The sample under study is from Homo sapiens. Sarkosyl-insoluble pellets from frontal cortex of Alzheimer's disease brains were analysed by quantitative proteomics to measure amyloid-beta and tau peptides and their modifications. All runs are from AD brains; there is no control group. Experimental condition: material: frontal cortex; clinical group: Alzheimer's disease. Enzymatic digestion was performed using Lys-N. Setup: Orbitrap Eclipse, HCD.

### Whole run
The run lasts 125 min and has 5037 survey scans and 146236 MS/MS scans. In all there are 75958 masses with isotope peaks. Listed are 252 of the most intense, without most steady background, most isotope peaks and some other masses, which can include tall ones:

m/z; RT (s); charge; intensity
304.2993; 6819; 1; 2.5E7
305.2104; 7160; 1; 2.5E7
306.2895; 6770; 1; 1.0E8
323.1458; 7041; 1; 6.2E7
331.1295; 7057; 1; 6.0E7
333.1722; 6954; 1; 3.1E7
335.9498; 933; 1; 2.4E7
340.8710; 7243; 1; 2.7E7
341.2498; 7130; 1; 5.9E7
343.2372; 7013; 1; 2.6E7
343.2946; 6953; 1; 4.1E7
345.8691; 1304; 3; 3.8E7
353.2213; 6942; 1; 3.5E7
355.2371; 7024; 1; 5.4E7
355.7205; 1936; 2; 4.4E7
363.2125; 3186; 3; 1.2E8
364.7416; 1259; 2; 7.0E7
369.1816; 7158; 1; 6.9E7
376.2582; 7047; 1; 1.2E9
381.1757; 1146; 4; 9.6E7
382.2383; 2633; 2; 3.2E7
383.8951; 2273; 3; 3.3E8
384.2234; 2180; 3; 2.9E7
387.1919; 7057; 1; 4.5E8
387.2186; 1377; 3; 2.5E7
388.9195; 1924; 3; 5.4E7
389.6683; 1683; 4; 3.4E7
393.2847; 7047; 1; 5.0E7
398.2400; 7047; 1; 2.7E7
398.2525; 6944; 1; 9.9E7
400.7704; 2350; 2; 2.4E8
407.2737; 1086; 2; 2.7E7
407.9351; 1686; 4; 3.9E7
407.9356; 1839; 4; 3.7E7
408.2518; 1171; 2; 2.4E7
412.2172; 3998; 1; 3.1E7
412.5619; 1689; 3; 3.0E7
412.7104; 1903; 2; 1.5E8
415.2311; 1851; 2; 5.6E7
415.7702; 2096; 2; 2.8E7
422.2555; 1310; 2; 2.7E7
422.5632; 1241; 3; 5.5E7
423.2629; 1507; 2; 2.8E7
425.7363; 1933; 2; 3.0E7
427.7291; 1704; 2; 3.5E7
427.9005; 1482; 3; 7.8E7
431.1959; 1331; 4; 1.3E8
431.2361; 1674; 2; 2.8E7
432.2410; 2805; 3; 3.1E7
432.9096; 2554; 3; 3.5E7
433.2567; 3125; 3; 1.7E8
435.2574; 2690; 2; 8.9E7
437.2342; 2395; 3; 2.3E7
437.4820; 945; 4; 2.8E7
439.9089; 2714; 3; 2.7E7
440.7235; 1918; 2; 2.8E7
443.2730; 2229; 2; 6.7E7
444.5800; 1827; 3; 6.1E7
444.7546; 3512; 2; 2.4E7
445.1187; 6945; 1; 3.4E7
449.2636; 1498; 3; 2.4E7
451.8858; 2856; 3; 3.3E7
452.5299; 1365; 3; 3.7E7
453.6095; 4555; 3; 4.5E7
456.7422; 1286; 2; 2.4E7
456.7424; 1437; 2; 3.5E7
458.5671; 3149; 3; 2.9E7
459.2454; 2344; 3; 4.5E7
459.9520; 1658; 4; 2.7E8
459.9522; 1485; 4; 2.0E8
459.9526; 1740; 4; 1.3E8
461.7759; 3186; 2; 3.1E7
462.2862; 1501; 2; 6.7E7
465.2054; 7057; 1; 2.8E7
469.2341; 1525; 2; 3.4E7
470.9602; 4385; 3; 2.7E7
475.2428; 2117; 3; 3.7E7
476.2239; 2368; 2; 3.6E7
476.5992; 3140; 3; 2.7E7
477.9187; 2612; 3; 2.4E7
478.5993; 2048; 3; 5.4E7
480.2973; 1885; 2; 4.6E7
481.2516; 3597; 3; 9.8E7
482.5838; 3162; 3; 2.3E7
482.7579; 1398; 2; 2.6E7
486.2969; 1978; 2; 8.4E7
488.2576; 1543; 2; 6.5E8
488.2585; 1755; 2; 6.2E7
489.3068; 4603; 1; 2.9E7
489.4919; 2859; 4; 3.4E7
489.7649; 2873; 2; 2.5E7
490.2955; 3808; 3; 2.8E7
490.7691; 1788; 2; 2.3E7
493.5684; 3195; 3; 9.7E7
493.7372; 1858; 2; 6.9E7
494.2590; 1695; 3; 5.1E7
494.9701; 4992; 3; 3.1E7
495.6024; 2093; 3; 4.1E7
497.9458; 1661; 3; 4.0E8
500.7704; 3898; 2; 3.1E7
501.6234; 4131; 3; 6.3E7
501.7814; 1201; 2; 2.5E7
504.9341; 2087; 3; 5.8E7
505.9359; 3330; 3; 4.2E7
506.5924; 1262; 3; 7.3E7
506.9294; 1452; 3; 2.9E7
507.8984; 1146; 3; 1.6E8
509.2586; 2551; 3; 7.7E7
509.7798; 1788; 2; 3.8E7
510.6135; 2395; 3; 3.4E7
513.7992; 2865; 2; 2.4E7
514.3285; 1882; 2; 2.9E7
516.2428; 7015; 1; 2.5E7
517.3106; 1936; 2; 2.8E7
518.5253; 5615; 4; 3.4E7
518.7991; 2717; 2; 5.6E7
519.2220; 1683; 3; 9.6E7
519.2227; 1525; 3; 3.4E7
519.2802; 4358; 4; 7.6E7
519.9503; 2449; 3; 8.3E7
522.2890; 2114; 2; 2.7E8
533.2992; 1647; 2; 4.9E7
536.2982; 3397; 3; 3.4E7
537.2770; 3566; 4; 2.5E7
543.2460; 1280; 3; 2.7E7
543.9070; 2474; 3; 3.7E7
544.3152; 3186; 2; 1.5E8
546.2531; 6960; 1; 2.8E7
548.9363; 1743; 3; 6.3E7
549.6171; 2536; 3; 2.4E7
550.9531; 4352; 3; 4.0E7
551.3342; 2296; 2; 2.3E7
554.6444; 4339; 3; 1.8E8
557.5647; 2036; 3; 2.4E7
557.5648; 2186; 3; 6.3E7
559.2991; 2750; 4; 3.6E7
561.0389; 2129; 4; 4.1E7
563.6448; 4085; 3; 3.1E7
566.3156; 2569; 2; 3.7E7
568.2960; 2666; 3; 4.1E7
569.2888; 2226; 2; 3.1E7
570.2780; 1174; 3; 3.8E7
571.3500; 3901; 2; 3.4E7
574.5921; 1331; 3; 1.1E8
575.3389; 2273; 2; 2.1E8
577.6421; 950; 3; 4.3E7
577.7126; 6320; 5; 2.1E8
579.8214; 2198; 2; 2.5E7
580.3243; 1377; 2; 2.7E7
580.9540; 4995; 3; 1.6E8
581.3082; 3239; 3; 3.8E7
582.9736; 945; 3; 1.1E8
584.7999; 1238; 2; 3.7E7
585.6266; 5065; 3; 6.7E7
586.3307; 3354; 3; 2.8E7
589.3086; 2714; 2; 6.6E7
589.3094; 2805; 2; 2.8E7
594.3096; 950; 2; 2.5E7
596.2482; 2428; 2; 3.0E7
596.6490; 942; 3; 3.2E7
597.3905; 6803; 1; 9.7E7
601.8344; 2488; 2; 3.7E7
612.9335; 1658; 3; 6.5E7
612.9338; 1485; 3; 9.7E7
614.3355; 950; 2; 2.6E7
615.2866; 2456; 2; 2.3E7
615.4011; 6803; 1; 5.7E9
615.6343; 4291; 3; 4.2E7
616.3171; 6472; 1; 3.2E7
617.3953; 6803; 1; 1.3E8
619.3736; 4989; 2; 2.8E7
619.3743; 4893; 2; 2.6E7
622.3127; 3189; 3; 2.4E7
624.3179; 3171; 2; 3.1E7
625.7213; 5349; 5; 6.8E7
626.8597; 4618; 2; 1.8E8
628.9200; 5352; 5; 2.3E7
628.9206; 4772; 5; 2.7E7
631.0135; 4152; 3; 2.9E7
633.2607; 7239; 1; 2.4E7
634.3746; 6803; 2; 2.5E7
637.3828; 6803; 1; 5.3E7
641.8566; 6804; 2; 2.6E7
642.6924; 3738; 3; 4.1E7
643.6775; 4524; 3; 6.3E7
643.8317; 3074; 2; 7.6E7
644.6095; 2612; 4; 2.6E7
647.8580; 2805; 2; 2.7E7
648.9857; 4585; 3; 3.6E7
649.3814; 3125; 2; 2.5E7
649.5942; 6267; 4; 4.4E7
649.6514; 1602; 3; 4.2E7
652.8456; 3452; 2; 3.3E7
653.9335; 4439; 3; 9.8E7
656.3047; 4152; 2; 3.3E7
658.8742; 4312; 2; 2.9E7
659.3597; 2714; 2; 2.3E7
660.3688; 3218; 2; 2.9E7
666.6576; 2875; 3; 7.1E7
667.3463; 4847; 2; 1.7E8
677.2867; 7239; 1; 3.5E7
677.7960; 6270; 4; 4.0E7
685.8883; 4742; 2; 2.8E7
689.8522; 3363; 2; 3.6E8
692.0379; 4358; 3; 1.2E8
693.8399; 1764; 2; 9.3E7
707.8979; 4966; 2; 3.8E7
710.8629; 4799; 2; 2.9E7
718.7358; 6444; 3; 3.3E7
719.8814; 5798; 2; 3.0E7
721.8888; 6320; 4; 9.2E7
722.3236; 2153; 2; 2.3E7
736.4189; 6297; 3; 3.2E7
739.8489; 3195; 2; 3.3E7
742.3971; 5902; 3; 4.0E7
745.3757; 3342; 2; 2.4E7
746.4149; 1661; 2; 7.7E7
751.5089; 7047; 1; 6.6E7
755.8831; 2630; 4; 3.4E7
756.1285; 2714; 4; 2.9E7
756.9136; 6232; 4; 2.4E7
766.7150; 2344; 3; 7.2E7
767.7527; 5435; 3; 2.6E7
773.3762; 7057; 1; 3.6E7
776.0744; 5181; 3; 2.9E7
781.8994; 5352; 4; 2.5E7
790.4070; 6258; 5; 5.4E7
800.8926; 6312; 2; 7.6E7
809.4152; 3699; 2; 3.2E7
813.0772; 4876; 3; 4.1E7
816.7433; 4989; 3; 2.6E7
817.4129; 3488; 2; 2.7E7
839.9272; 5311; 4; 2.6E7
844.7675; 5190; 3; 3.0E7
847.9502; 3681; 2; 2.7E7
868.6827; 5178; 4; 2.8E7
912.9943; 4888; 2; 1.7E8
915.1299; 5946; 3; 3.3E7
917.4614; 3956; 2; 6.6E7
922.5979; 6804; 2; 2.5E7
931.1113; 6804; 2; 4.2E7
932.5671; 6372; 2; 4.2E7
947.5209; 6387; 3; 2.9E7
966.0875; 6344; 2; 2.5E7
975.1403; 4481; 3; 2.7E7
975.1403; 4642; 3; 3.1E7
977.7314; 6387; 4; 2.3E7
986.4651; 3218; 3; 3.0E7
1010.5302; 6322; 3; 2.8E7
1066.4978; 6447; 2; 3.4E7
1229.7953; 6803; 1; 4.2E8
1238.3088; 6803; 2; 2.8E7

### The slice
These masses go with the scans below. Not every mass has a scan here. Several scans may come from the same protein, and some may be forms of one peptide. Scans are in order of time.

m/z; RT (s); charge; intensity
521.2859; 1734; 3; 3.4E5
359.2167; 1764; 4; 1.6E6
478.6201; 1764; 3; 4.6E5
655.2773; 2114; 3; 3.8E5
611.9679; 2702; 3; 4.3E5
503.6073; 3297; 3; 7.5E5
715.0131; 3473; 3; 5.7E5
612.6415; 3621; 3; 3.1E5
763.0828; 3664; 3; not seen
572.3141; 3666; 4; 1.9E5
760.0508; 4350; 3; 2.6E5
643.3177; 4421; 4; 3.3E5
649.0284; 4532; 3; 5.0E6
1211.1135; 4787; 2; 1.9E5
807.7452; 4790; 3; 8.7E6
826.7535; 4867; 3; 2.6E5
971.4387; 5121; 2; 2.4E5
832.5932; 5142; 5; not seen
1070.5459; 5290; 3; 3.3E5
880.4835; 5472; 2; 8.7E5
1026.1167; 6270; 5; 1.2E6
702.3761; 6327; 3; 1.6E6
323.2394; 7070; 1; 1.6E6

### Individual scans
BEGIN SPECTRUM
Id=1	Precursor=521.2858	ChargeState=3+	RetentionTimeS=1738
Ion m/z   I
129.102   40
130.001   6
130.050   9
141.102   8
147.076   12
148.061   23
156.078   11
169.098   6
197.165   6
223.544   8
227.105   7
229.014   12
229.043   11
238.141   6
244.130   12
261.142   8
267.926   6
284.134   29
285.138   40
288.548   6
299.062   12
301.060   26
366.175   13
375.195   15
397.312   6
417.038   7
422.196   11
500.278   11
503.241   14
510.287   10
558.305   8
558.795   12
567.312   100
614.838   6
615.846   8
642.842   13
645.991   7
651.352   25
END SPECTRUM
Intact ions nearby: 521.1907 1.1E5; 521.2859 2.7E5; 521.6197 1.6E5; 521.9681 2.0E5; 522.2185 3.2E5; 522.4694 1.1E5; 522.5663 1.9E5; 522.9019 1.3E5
Candidate: KAIRGHLENNPALE - 90%
From: Putative ribosomal protein uL10-like (RPLP0P6, Q8NHW5) (or a close relative)
What each peak is: 130.050 -> y1-H2O | 148.061 -> y1 | 261.142 -> y2 | 510.287 -> b9 2+ | 558.305 -> b10-H2O 2+ | 558.795 -> b10-NH3 2+ | 567.312 -> b10 2+ | 615.846 -> b11 2+ | 642.842 -> b12-NH3 2+ | 651.352 -> b12 2+

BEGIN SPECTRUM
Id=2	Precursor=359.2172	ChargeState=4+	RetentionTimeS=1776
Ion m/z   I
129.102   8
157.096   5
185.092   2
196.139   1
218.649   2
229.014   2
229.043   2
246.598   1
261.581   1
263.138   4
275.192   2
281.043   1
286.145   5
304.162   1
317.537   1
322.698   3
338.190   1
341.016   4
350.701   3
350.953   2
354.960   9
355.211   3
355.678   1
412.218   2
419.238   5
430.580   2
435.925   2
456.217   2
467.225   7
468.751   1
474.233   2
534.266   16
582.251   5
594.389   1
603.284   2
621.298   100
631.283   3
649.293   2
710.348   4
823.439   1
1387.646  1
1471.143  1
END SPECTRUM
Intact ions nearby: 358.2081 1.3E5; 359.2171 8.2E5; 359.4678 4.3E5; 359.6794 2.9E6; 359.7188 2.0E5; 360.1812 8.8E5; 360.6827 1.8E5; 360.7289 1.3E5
Candidate: KKLQLIKDYRE - 99%
From: 14-3-3 protein theta (YWHAQ, P27348)
What each peak is: 129.102 -> b2 2+ | 304.162 -> y2 | 354.960 -> parent-NH3 4+ | 355.211 -> parent-NH3 4+ 13C | 355.678 -> y5 2+ | 412.218 -> y6 2+ | 435.925 -> y10 3+ | 467.225 -> y3 | 582.251 -> y4 | 710.348 -> y5 | 823.439 -> y6

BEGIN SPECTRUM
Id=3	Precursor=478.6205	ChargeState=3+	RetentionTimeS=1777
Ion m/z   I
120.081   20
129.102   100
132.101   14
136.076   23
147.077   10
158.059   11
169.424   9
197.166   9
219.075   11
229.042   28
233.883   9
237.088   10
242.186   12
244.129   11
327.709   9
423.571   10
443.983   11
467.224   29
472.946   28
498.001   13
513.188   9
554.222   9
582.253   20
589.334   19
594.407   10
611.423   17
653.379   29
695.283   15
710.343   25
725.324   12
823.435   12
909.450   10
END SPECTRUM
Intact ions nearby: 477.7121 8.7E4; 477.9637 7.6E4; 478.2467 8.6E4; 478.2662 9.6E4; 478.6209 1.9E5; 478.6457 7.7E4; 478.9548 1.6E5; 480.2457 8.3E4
The same neutral mass as scan 2, in a different charge state and at about the same time. Recurring here: scan 2's b2 2+, y3, y4, y5 and y6.
Candidate: KKLQLIKDYRE - 99%
From: 14-3-3 protein theta (YWHAQ, P27348)
What each peak is: 129.102 -> b2 2+ | 136.076 -> imm. Y | 242.186 -> int. KL | 244.129 -> int. KD | 467.224 -> y3 | 472.946 -> parent-NH3 3+ | 582.253 -> y4 | 589.334 -> y9 2+ | 611.423 -> b5 | 653.379 -> y10 2+ | 710.343 -> y5 | 823.435 -> y6

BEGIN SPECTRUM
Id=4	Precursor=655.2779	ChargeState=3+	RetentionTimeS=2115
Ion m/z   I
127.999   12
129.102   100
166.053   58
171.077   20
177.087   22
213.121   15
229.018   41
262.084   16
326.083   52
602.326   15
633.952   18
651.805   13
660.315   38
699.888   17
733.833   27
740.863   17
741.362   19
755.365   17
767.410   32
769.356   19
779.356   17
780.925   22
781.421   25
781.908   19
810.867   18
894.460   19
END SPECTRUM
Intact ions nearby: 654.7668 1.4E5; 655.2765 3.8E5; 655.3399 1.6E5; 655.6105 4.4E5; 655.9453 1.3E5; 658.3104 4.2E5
Candidate: KLAEQAERYDDM[+15.9949]ATC[+57.0215]M[+15.9949] - 90%
From: 14-3-3 protein theta (YWHAQ, P27348)
What each peak is: 166.053 -> y1 | 213.121 -> b4-NH3 2+ | 262.084 -> y2-CH4SO | 326.083 -> y2 | 651.805 -> b11-NH3 2+ | 660.315 -> b11 2+ | 733.833 -> b12 2+ | 769.356 -> b13 2+ | 810.867 -> b14-H2O 2+

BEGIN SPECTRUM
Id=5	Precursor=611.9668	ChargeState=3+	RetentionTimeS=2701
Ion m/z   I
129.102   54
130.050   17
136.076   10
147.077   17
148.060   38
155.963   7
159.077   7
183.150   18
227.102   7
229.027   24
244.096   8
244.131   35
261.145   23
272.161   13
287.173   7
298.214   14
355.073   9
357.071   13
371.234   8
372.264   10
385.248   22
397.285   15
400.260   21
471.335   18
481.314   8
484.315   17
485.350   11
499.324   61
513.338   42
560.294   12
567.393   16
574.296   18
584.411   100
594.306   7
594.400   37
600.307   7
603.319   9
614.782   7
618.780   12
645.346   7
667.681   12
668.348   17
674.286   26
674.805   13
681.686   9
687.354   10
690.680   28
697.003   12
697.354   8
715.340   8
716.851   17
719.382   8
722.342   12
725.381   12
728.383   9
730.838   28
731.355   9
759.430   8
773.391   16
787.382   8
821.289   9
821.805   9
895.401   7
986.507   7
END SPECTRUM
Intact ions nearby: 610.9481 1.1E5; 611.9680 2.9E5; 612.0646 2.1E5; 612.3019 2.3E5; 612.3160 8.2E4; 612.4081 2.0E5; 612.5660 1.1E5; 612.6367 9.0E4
Candidate: KVENEDM[+15.9949]NKDQILLE - 90%
From: Septin-2 (SEPTIN2, Q15019)
What each peak is: 130.050 -> y1-H2O | 148.060 -> y1 | 261.145 -> y2 | 560.294 -> y9 2+ | 600.307 -> b5 | 674.286 -> b11 2+ | 715.340 -> b6 | 730.838 -> b12 2+ | 787.382 -> b13 2+

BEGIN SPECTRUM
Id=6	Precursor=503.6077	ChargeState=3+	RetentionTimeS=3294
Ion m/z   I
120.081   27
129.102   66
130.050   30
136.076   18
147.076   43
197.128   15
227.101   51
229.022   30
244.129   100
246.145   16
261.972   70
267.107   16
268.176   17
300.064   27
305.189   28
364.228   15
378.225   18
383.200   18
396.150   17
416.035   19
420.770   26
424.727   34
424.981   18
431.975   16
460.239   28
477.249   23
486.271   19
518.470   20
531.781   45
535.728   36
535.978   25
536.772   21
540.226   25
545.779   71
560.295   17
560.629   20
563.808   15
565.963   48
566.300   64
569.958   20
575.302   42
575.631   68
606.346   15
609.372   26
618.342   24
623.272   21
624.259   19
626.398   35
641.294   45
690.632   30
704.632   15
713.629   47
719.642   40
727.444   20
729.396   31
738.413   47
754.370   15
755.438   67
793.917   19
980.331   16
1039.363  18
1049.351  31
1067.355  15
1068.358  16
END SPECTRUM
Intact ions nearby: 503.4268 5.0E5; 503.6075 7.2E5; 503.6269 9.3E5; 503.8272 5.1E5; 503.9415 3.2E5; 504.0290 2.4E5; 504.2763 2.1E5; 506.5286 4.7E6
Candidate: KRILDEIEEHNI - 90%
From: Septin-2 (SEPTIN2, Q15019)
What each peak is: 246.145 -> y2 | 268.176 -> b2-NH3 | 305.189 -> b5-NH3 2+ | 378.225 -> b6 2+ | 383.200 -> y3 | 563.808 -> b9 2+ | 609.372 -> b5-NH3 | 623.272 -> y5-H2O | 624.259 -> y5-NH3 | 626.398 -> b5 | 641.294 -> y5 | 727.444 -> a6 | 738.413 -> b6-NH3 | 754.370 -> y6 | 755.438 -> b6

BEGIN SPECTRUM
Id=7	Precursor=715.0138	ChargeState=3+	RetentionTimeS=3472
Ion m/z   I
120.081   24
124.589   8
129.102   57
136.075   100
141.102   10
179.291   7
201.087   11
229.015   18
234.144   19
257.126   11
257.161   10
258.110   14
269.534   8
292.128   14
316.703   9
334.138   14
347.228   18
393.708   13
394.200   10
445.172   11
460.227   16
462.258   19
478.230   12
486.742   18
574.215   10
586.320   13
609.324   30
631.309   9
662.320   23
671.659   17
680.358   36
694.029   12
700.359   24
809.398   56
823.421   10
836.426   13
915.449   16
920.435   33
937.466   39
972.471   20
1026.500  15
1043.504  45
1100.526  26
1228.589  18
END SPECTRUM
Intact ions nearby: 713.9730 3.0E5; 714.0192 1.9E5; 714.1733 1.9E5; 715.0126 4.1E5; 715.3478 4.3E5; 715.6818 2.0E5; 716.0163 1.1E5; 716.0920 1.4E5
Candidate: KQTIDNSQGAYQEAFDISK - 99%
From: 14-3-3 protein theta (YWHAQ, P27348)
What each peak is: 120.081 -> b2-H2O 2+ | 129.102 -> y1-H2O | 136.075 -> imm. Y | 201.087 -> int. EA | 234.144 -> y2 | 257.126 -> int. QGA | 257.161 -> b2 | 258.110 -> int. QE | 292.128 -> int. YQ | 334.138 -> int. AFD | 347.228 -> y3 | 394.200 -> b7 2+ | 460.227 -> y8-H2O 2+ | 462.258 -> y4 | 478.230 -> b9-NH3 2+ | 486.742 -> b9 2+ | 586.320 -> b5 | 609.324 -> y5 | 680.358 -> y6 | 700.359 -> b6 | 809.398 -> y7 | 915.449 -> b8 | 920.435 -> y8-NH3 | 937.466 -> y8 | 972.471 -> b9 | 1026.500 -> b10-NH3 | 1043.504 -> b10 | 1100.526 -> y9 | 1228.589 -> y11

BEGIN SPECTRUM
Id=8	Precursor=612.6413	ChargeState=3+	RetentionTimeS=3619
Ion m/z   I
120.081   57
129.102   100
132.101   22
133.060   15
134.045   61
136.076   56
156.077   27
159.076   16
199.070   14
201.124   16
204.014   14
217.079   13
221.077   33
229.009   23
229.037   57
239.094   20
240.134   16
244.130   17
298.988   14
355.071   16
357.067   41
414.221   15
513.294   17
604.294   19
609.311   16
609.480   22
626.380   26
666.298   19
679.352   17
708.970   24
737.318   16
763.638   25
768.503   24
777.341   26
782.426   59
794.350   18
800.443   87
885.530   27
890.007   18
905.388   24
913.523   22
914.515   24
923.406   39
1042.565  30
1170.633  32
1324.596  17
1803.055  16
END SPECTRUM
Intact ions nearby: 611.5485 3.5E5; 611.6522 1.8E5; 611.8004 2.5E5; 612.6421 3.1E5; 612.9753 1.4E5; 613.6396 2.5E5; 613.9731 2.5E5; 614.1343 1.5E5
Candidate: AWRVISSIEQKTDTSD - 99%
From: 14-3-3 protein theta (YWHAQ, P27348)
What each peak is: 134.045 -> y1 | 221.077 -> y2 | 414.221 -> b3 | 513.294 -> b4 | 626.380 -> b5 | 666.298 -> y6 | 777.341 -> y7-NH3 | 782.426 -> b7-H2O | 794.350 -> y7 | 800.443 -> b7 | 885.530 -> a8 | 905.388 -> y8-H2O | 913.523 -> b8 | 923.406 -> y8 | 1042.565 -> b9 | 1170.633 -> b10

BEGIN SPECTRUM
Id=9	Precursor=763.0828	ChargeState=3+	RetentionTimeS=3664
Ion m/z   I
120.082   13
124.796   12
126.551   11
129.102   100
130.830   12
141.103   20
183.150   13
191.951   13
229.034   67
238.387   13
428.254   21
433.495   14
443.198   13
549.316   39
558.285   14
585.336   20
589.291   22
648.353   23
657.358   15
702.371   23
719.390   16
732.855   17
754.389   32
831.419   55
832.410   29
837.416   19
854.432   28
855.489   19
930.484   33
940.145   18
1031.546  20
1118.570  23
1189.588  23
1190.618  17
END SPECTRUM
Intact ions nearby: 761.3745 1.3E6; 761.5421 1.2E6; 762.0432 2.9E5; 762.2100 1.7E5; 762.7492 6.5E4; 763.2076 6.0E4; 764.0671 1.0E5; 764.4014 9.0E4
Candidate: KIERTVQIEASTVEIEERGV via the M+1 peak - 90%
From: Septin-2 (SEPTIN2, Q15019)
What each peak is: 428.254 -> b7 2+ | 549.316 -> b9 2+ | 589.291 -> y5 | 702.371 -> y6 | 831.419 -> y7 | 855.489 -> b7 | 930.484 -> y8 | 1031.546 -> y9 | 1118.570 -> y10 | 1189.588 -> y11

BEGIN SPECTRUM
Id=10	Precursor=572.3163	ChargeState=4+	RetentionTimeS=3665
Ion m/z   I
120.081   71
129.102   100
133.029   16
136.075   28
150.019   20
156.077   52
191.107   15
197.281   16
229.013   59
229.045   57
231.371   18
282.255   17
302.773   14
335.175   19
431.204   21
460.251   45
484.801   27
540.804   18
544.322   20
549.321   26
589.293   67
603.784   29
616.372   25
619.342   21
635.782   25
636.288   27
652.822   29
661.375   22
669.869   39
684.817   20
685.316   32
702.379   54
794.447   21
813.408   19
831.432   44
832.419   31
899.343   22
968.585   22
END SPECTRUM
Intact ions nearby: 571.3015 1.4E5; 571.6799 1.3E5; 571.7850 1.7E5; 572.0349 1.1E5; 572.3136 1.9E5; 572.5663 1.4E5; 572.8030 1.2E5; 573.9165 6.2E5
Candidate: KIERTVQIEASTVEIEERGV - 90%
From: Septin-2 (SEPTIN2, Q15019)
What each peak is: 460.251 -> y4 | 484.801 -> b8 2+ | 540.804 -> b9-NH3 2+ | 549.321 -> b9 2+ | 589.293 -> y5 | 619.342 -> b11-H2O 2+ | 669.869 -> b12-H2O 2+ | 702.379 -> y6 | 813.408 -> y7-H2O | 831.432 -> y7 | 968.585 -> b8

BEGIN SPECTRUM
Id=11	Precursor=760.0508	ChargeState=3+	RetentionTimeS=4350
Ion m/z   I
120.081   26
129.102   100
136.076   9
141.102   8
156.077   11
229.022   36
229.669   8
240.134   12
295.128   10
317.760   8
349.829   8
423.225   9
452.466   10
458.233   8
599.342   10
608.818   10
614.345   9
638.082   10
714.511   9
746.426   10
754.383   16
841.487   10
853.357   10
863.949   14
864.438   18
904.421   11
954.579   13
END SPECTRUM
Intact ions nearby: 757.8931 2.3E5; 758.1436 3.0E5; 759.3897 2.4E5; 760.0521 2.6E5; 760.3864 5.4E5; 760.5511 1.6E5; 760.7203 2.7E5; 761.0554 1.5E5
Candidate: KGSLEVLNLKDVEEGDEKFE - 90%
From: Ribosome maturation protein SBDS (SBDS, Q9Y3A5)
What each peak is: 120.081 -> imm. F | 295.128 -> y2 | 423.225 -> y3 | 599.342 -> b11 2+ | 614.345 -> b6 | 754.383 -> parent-NH3 3+ | 841.487 -> b8 | 853.357 -> y7 | 863.949 -> b16 2+ | 954.579 -> b9

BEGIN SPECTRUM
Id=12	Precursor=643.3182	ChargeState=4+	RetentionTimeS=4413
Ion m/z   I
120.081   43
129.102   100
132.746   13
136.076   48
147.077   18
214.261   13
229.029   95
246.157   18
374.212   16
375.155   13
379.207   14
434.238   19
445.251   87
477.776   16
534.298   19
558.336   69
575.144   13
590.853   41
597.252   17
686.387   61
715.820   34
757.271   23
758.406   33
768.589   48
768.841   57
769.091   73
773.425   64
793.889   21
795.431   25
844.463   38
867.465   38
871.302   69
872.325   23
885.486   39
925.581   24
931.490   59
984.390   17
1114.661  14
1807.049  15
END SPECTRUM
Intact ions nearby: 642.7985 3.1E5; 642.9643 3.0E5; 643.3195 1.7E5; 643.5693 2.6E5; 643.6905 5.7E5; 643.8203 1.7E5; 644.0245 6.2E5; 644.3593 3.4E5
Candidate: KLRLTVVDTPGYGDAINC[+57.0215]RDC[+57.0215]F - 90%
From: Septin-2 (SEPTIN2, Q15019)
What each peak is: 120.081 -> imm. F | 136.076 -> imm. Y | 590.853 -> b11 2+ | 597.252 -> y4 | 757.271 -> y5 | 758.406 -> b14 2+ | 871.302 -> y6 | 872.325 -> y15-NH3 2+ | 925.581 -> b8 | 984.390 -> y7

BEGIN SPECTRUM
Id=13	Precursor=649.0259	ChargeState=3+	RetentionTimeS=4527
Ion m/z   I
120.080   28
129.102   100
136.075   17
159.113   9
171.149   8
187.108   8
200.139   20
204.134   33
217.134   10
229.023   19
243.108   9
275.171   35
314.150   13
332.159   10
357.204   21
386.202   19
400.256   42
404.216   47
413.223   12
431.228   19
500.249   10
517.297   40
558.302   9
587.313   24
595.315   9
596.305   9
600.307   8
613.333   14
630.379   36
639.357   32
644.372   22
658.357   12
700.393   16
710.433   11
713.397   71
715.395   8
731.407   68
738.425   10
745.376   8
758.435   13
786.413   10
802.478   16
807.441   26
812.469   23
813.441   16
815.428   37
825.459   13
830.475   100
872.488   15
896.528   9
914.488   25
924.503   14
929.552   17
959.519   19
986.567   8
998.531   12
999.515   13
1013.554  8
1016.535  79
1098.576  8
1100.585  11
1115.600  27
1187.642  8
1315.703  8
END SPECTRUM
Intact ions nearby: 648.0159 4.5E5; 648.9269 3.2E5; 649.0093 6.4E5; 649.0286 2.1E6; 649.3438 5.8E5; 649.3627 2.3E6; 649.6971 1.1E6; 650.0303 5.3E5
Candidate: KASIPFSVVGSNQLIEAKG - 90%
From: Septin-2 (SEPTIN2, Q15019)
What each peak is: 120.080 -> imm. F | 187.108 -> y2-NH3 | 200.139 -> b2 | 204.134 -> y2 | 243.108 -> int. NQ | 275.171 -> y3 | 314.150 -> int. PFS-H2O | 332.159 -> int. PFS | 357.204 -> b7-H2O 2+ | 386.202 -> y4-H2O | 400.256 -> b4 | 404.216 -> y4 | 431.228 -> int. PFSV | 500.249 -> y10-NH3 2+ | 517.297 -> y5 | 558.302 -> y11 2+ | 630.379 -> y6 | 644.372 -> b6 | 658.357 -> b13 2+ | 713.397 -> b7-H2O | 731.407 -> b7 | 758.435 -> y7 | 802.478 -> a8 | 812.469 -> b8-H2O | 813.441 -> b8-NH3 | 830.475 -> b8 | 872.488 -> y8 | 929.552 -> b9 | 959.519 -> y9 | 986.567 -> b10 | 998.531 -> y10-H2O | 999.515 -> y10-NH3 | 1016.535 -> y10 | 1098.576 -> y11-NH3 | 1115.600 -> y11 | 1187.642 -> b12 | 1315.703 -> b13

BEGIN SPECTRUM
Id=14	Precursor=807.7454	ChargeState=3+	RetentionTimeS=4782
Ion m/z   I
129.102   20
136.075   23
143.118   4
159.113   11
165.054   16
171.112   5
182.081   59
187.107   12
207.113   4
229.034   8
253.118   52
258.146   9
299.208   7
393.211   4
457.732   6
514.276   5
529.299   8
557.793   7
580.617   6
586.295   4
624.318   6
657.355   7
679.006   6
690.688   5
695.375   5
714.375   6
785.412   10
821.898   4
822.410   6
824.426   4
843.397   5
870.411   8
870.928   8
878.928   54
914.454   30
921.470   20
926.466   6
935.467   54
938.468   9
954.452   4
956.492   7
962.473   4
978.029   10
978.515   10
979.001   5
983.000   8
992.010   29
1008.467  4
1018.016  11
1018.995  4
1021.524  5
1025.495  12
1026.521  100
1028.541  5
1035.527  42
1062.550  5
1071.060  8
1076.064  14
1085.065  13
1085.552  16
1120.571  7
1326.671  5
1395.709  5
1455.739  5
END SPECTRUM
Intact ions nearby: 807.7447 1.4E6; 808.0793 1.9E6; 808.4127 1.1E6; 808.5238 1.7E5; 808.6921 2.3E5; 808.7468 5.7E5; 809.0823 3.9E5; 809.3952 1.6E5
Candidate: KAVTEQGAELSNEERNLLSVAY - 99%
From: 14-3-3 protein theta (YWHAQ, P27348)
What each peak is: 136.075 -> imm. Y | 143.118 -> int. AV-CO | 159.113 -> int. SV-CO | 171.112 -> int. AV | 182.081 -> y1 | 187.107 -> int. SV | 253.118 -> y2 | 258.146 -> int. SVA | 299.208 -> b3 | 393.211 -> b8 2+ | 457.732 -> b9 2+ | 514.276 -> b10 2+ | 529.299 -> b5 | 557.793 -> b11 2+ | 657.355 -> b6 | 714.375 -> b7 | 785.412 -> b8 | 821.898 -> b15 2+ | 870.411 -> b16-NH3 2+ | 878.928 -> b16 2+ | 914.454 -> b9 | 926.466 -> b17-H2O 2+ | 935.467 -> b17 2+ | 938.468 -> y17-NH3 2+ | 983.000 -> b18-H2O 2+ | 992.010 -> b18 2+ | 1026.521 -> b19-H2O 2+ | 1035.527 -> b19 2+ | 1076.064 -> b20-H2O 2+ | 1085.065 -> b20 2+ | 1120.571 -> b21 2+

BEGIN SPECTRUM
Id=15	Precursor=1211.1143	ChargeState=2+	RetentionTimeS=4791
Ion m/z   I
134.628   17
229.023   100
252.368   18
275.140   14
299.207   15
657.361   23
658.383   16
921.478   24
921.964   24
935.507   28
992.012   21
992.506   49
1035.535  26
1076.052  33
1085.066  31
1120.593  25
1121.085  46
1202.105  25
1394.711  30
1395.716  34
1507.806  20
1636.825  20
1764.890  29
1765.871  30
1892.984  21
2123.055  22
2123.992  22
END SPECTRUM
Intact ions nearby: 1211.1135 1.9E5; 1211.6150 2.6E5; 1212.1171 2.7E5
The same neutral mass as scan 14, in a different charge state and at about the same time. The peaks in common include that scan's b3, b6, b18 2+, b19 2+, b20 2+ and b21 2+.
Candidate: KAVTEQGAELSNEERNLLSVAY - 90%
From: 14-3-3 protein theta (YWHAQ, P27348)
What each peak is: 299.207 -> b3 | 657.361 -> b6 | 992.012 -> b18 2+ | 1035.535 -> b19 2+ | 1076.052 -> b20-H2O 2+ | 1085.066 -> b20 2+ | 1120.593 -> b21 2+ | 1121.085 -> b21 2+ 13C | 1202.105 -> parent-H2O 2+ | 1394.711 -> y12 | 1395.716 -> y12 13C | 1507.806 -> y13 | 1636.825 -> y14 | 1764.890 -> y16 | 1892.984 -> y17 | 2123.055 -> y19

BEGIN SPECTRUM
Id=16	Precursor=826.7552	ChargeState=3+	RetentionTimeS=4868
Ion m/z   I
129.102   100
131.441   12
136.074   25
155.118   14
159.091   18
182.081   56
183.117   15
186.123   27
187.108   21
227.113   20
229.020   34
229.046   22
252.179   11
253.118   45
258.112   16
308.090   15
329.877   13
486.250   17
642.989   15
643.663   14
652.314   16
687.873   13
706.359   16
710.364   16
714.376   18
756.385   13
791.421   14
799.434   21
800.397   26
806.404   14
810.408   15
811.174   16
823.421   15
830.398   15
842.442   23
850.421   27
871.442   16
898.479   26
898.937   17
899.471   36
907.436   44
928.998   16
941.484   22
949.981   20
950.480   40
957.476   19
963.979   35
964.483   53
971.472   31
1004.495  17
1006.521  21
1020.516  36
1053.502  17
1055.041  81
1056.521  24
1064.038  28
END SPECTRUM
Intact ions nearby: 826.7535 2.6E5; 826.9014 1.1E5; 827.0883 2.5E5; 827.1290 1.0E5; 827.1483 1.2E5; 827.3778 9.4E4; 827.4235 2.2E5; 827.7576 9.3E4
Candidate: KAVTE[+57.0215]QGAELSNEERNLLSVAY - 40%; K[+57.0215]AVTEQGAELSNEERNLLSVAY - 20%; [+57.0215]-KAVTEQGAELSNEERNLLSVAY - 10%; KAVTEQGAE[+57.0215]LSNEERNLLSVAY - 5%; other - 25%
From: 14-3-3 protein theta (YWHAQ, P27348), if the peptide is right
What each peak is under the best match: 136.074 -> imm. Y | 182.081 -> y1 | 253.118 -> y2 | 486.250 -> b9 2+ | 714.376 -> b6 | 810.408 -> y14-NH3 2+ | 842.442 -> b8 | 850.421 -> b15 2+ | 907.436 -> b16 2+ | 963.979 -> b17 2+ | 964.483 -> b17 2+ 13C | 971.472 -> b9 | 1020.516 -> b18 2+ | 1055.041 -> b19-H2O 2+ | 1064.038 -> b19 2+

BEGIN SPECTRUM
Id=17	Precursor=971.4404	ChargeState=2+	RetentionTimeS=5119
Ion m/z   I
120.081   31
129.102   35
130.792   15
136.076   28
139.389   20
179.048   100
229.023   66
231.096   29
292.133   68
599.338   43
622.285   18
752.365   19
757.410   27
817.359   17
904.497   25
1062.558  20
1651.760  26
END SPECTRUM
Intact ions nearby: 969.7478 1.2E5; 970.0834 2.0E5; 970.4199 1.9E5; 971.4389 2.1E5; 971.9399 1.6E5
Candidate: KEDLISAFGTDDQTEIC[+57.0215] - 90%
From: Ribosome maturation protein SBDS (SBDS, Q9Y3A5)
What each peak is: 120.081 -> imm. F | 179.048 -> y1 | 231.096 -> int. TE | 292.133 -> y2 | 599.338 -> b5 | 752.365 -> b14-H2O 2+ | 757.410 -> b7 | 817.359 -> b15-NH3 2+ | 1062.558 -> b10

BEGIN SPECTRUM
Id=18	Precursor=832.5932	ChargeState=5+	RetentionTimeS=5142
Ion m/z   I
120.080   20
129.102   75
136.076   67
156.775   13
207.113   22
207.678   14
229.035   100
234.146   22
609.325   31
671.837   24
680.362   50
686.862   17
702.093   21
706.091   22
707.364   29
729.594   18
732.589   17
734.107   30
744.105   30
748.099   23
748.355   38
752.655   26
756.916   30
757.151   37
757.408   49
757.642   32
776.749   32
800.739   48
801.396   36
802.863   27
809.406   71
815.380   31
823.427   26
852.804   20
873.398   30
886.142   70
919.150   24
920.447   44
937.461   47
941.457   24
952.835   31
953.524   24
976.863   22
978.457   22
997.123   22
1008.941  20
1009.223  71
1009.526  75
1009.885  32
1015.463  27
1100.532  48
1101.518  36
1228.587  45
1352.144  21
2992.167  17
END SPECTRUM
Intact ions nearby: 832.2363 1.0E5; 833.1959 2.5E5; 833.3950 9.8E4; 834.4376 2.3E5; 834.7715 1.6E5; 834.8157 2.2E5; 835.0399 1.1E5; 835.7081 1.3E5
Compared with scan 7, the neutral mass is about 2015.91 Da heavier. Shared peaks include scan 7's y2, y5, y6, y7, y8, y9 and y11.
Candidate: KGDYFRYLAEVAC[+57.0215]GDDRKQTIDNSQGAYQEAFDISK - 90%
From: 14-3-3 protein theta (YWHAQ, P27348)
What each peak is: 120.080 -> imm. F | 129.102 -> y1-H2O | 136.076 -> imm. Y | 234.146 -> y2 | 609.325 -> y5 | 671.837 -> b11 2+ | 680.362 -> y6 | 707.364 -> b12 2+ | 809.406 -> y7 | 873.398 -> b15 2+ | 920.447 -> y8-NH3 | 937.461 -> y8 | 1100.532 -> y9 | 1228.587 -> y11

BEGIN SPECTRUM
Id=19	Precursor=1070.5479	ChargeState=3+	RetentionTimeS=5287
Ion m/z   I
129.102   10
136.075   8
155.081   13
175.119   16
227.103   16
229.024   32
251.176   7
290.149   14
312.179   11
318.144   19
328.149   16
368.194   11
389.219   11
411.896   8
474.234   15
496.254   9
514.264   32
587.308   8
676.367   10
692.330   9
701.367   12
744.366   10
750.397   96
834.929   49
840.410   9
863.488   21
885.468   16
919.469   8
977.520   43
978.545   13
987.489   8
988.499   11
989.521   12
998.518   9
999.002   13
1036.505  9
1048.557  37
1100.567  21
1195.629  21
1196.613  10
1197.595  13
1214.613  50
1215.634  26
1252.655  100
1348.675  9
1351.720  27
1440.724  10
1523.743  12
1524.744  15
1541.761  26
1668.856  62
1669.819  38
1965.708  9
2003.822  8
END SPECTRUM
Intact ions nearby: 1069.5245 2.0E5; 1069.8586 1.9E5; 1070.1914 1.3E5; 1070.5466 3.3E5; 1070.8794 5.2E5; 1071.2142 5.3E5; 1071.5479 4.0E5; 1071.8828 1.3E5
Candidate: [+42.0106]-SKQQPTQFINPETPGYVGFANLPNQVHR - 90%
From: Septin-2 (SEPTIN2, Q15019)
What each peak is: 136.075 -> imm. Y | 155.081 -> int. PG | 175.119 -> y1 | 227.103 -> int. PE | 312.179 -> y2 | 318.144 -> int. PGY | 328.149 -> int. PET | 368.194 -> b3-H2O | 389.219 -> int. QFI | 474.234 -> int. PTQF | 496.254 -> b4-H2O | 514.264 -> b4 | 676.367 -> y12 2+ | 750.397 -> y6 | 834.929 -> y15 2+ | 840.410 -> b7 | 863.488 -> y7 | 885.468 -> y16 2+ | 977.520 -> y8 | 987.489 -> b8 | 998.518 -> y18 2+ | 999.002 -> b18-H2O 2+ | 1048.557 -> y9 | 1100.567 -> b9 | 1195.629 -> y10 | 1196.613 -> b10-H2O | 1197.595 -> b10-NH3 | 1214.613 -> b10 | 1252.655 -> y11 | 1348.675 -> y24 2+ | 1351.720 -> y12 | 1440.724 -> b12 | 1523.743 -> b13-H2O | 1524.744 -> b13-NH3 | 1541.761 -> b13 | 1668.856 -> y15

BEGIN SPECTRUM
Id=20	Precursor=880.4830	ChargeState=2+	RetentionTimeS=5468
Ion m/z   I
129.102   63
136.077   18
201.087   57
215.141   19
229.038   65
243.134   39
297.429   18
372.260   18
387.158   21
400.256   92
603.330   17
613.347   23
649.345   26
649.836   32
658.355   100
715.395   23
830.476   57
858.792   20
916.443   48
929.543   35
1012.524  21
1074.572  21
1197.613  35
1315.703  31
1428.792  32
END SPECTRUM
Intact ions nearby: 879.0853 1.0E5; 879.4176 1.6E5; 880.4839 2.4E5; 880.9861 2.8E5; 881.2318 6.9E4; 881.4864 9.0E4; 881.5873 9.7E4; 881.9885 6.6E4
Compared with scan 13, the neutral mass is about 185.10 Da lighter. Shared peaks include that scan's b4, b8, b9, b13 and b13 2+.
Candidate: KASIPFSVVGSNQLIEA - 90%
From: Septin-2 (SEPTIN2, Q15019)
What each peak is: 201.087 -> y2-H2O | 215.141 -> int. IE-CO | 243.134 -> int. IE | 372.260 -> a4 | 400.256 -> b4 | 649.345 -> b13-H2O 2+ | 649.836 -> b13-NH3 2+ | 658.355 -> b13 2+ | 830.476 -> b8 | 929.543 -> b9 | 1012.524 -> y10-NH3 | 1315.703 -> b13 | 1428.792 -> b14

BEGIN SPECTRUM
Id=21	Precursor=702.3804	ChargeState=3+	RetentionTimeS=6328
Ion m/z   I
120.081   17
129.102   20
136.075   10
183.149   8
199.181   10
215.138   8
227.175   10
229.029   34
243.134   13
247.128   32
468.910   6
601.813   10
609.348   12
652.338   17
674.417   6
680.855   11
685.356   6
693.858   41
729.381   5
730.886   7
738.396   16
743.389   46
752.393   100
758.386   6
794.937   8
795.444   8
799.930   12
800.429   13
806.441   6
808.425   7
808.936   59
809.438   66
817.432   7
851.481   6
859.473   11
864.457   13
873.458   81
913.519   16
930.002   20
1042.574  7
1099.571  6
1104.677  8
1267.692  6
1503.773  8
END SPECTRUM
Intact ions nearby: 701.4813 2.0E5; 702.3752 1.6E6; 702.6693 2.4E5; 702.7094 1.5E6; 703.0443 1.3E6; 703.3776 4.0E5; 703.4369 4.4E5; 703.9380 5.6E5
Candidate: KVESELRSIC[+57.0215]TTVLELLD - 90%
From: 14-3-3 protein theta (YWHAQ, P27348)
What each peak is: 199.181 -> int. LL-CO | 215.138 -> int. EL-CO | 227.175 -> int. LL | 243.134 -> int. EL | 247.128 -> y2 | 601.813 -> b10 2+ | 652.338 -> b11 2+ | 693.858 -> b12-H2O 2+ | 743.389 -> b13-H2O 2+ | 752.393 -> b13 2+ | 799.930 -> b14-H2O 2+ | 800.429 -> b14-NH3 2+ | 808.936 -> b14 2+ | 809.438 -> b14 2+ 13C | 864.457 -> b15-H2O 2+ | 873.458 -> b15 2+ | 930.002 -> b16 2+ | 1503.773 -> b13

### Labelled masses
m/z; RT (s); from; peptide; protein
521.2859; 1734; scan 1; KAIRGHLENNPALE; RPLP0P6 (or a close relative)
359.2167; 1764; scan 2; KKLQLIKDYRE; YWHAQ
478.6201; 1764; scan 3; KKLQLIKDYRE; YWHAQ
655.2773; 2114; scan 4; KLAEQAERYDDM[+15.9949]ATC[+57.0215]M[+15.9949]; YWHAQ
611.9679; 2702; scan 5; KVENEDM[+15.9949]NKDQILLE; SEPTIN2
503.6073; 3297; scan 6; KRILDEIEEHNI; SEPTIN2
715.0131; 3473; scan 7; KQTIDNSQGAYQEAFDISK; YWHAQ
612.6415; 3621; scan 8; AWRVISSIEQKTDTSD; YWHAQ
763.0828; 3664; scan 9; KIERTVQIEASTVEIEERGV via the M+1 peak; SEPTIN2
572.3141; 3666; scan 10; KIERTVQIEASTVEIEERGV; SEPTIN2
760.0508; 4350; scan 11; KGSLEVLNLKDVEEGDEKFE; SBDS
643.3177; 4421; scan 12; KLRLTVVDTPGYGDAINC[+57.0215]RDC[+57.0215]F; SEPTIN2
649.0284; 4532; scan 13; KASIPFSVVGSNQLIEAKG; SEPTIN2
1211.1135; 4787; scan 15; KAVTEQGAELSNEERNLLSVAY; YWHAQ
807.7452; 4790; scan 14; KAVTEQGAELSNEERNLLSVAY; YWHAQ
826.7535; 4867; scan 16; KAVTE[+57.0215]QGAELSNEERNLLSVAY (only a guess); YWHAQ, if the peptide is right
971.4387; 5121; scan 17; KEDLISAFGTDDQTEIC[+57.0215]; SBDS
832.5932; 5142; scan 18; KGDYFRYLAEVAC[+57.0215]GDDRKQTIDNSQGAYQEAFDISK; YWHAQ
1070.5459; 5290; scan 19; [+42.0106]-SKQQPTQFINPETPGYVGFANLPNQVHR; SEPTIN2
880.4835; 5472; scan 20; KASIPFSVVGSNQLIEA; SEPTIN2
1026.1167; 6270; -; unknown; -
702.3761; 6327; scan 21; KVESELRSIC[+57.0215]TTVLELLD; YWHAQ
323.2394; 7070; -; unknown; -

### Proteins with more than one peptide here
- Scans 2, 3, 4, 7, 8, 14, 15, 18 and 21: 7 peptides of 14-3-3 protein theta (YWHAQ, P27348). These scans cover residues 11-48, 58-102 and 122-157 of its 245 residues. Scan 16 may belong here too.
- Scans 5, 6, 9, 10, 12, 13, 19 and 20: 7 peptides of Septin-2 (SEPTIN2, Q15019). These scans cover residues 2-29, 74-115, 197-208, 232-250 and 310-324 of its 361 residues.
- Scans 11 and 17: 2 peptides of Ribosome maturation protein SBDS (SBDS, Q9Y3A5). These scans cover residues 68-84 and 231-250 of its 250 residues.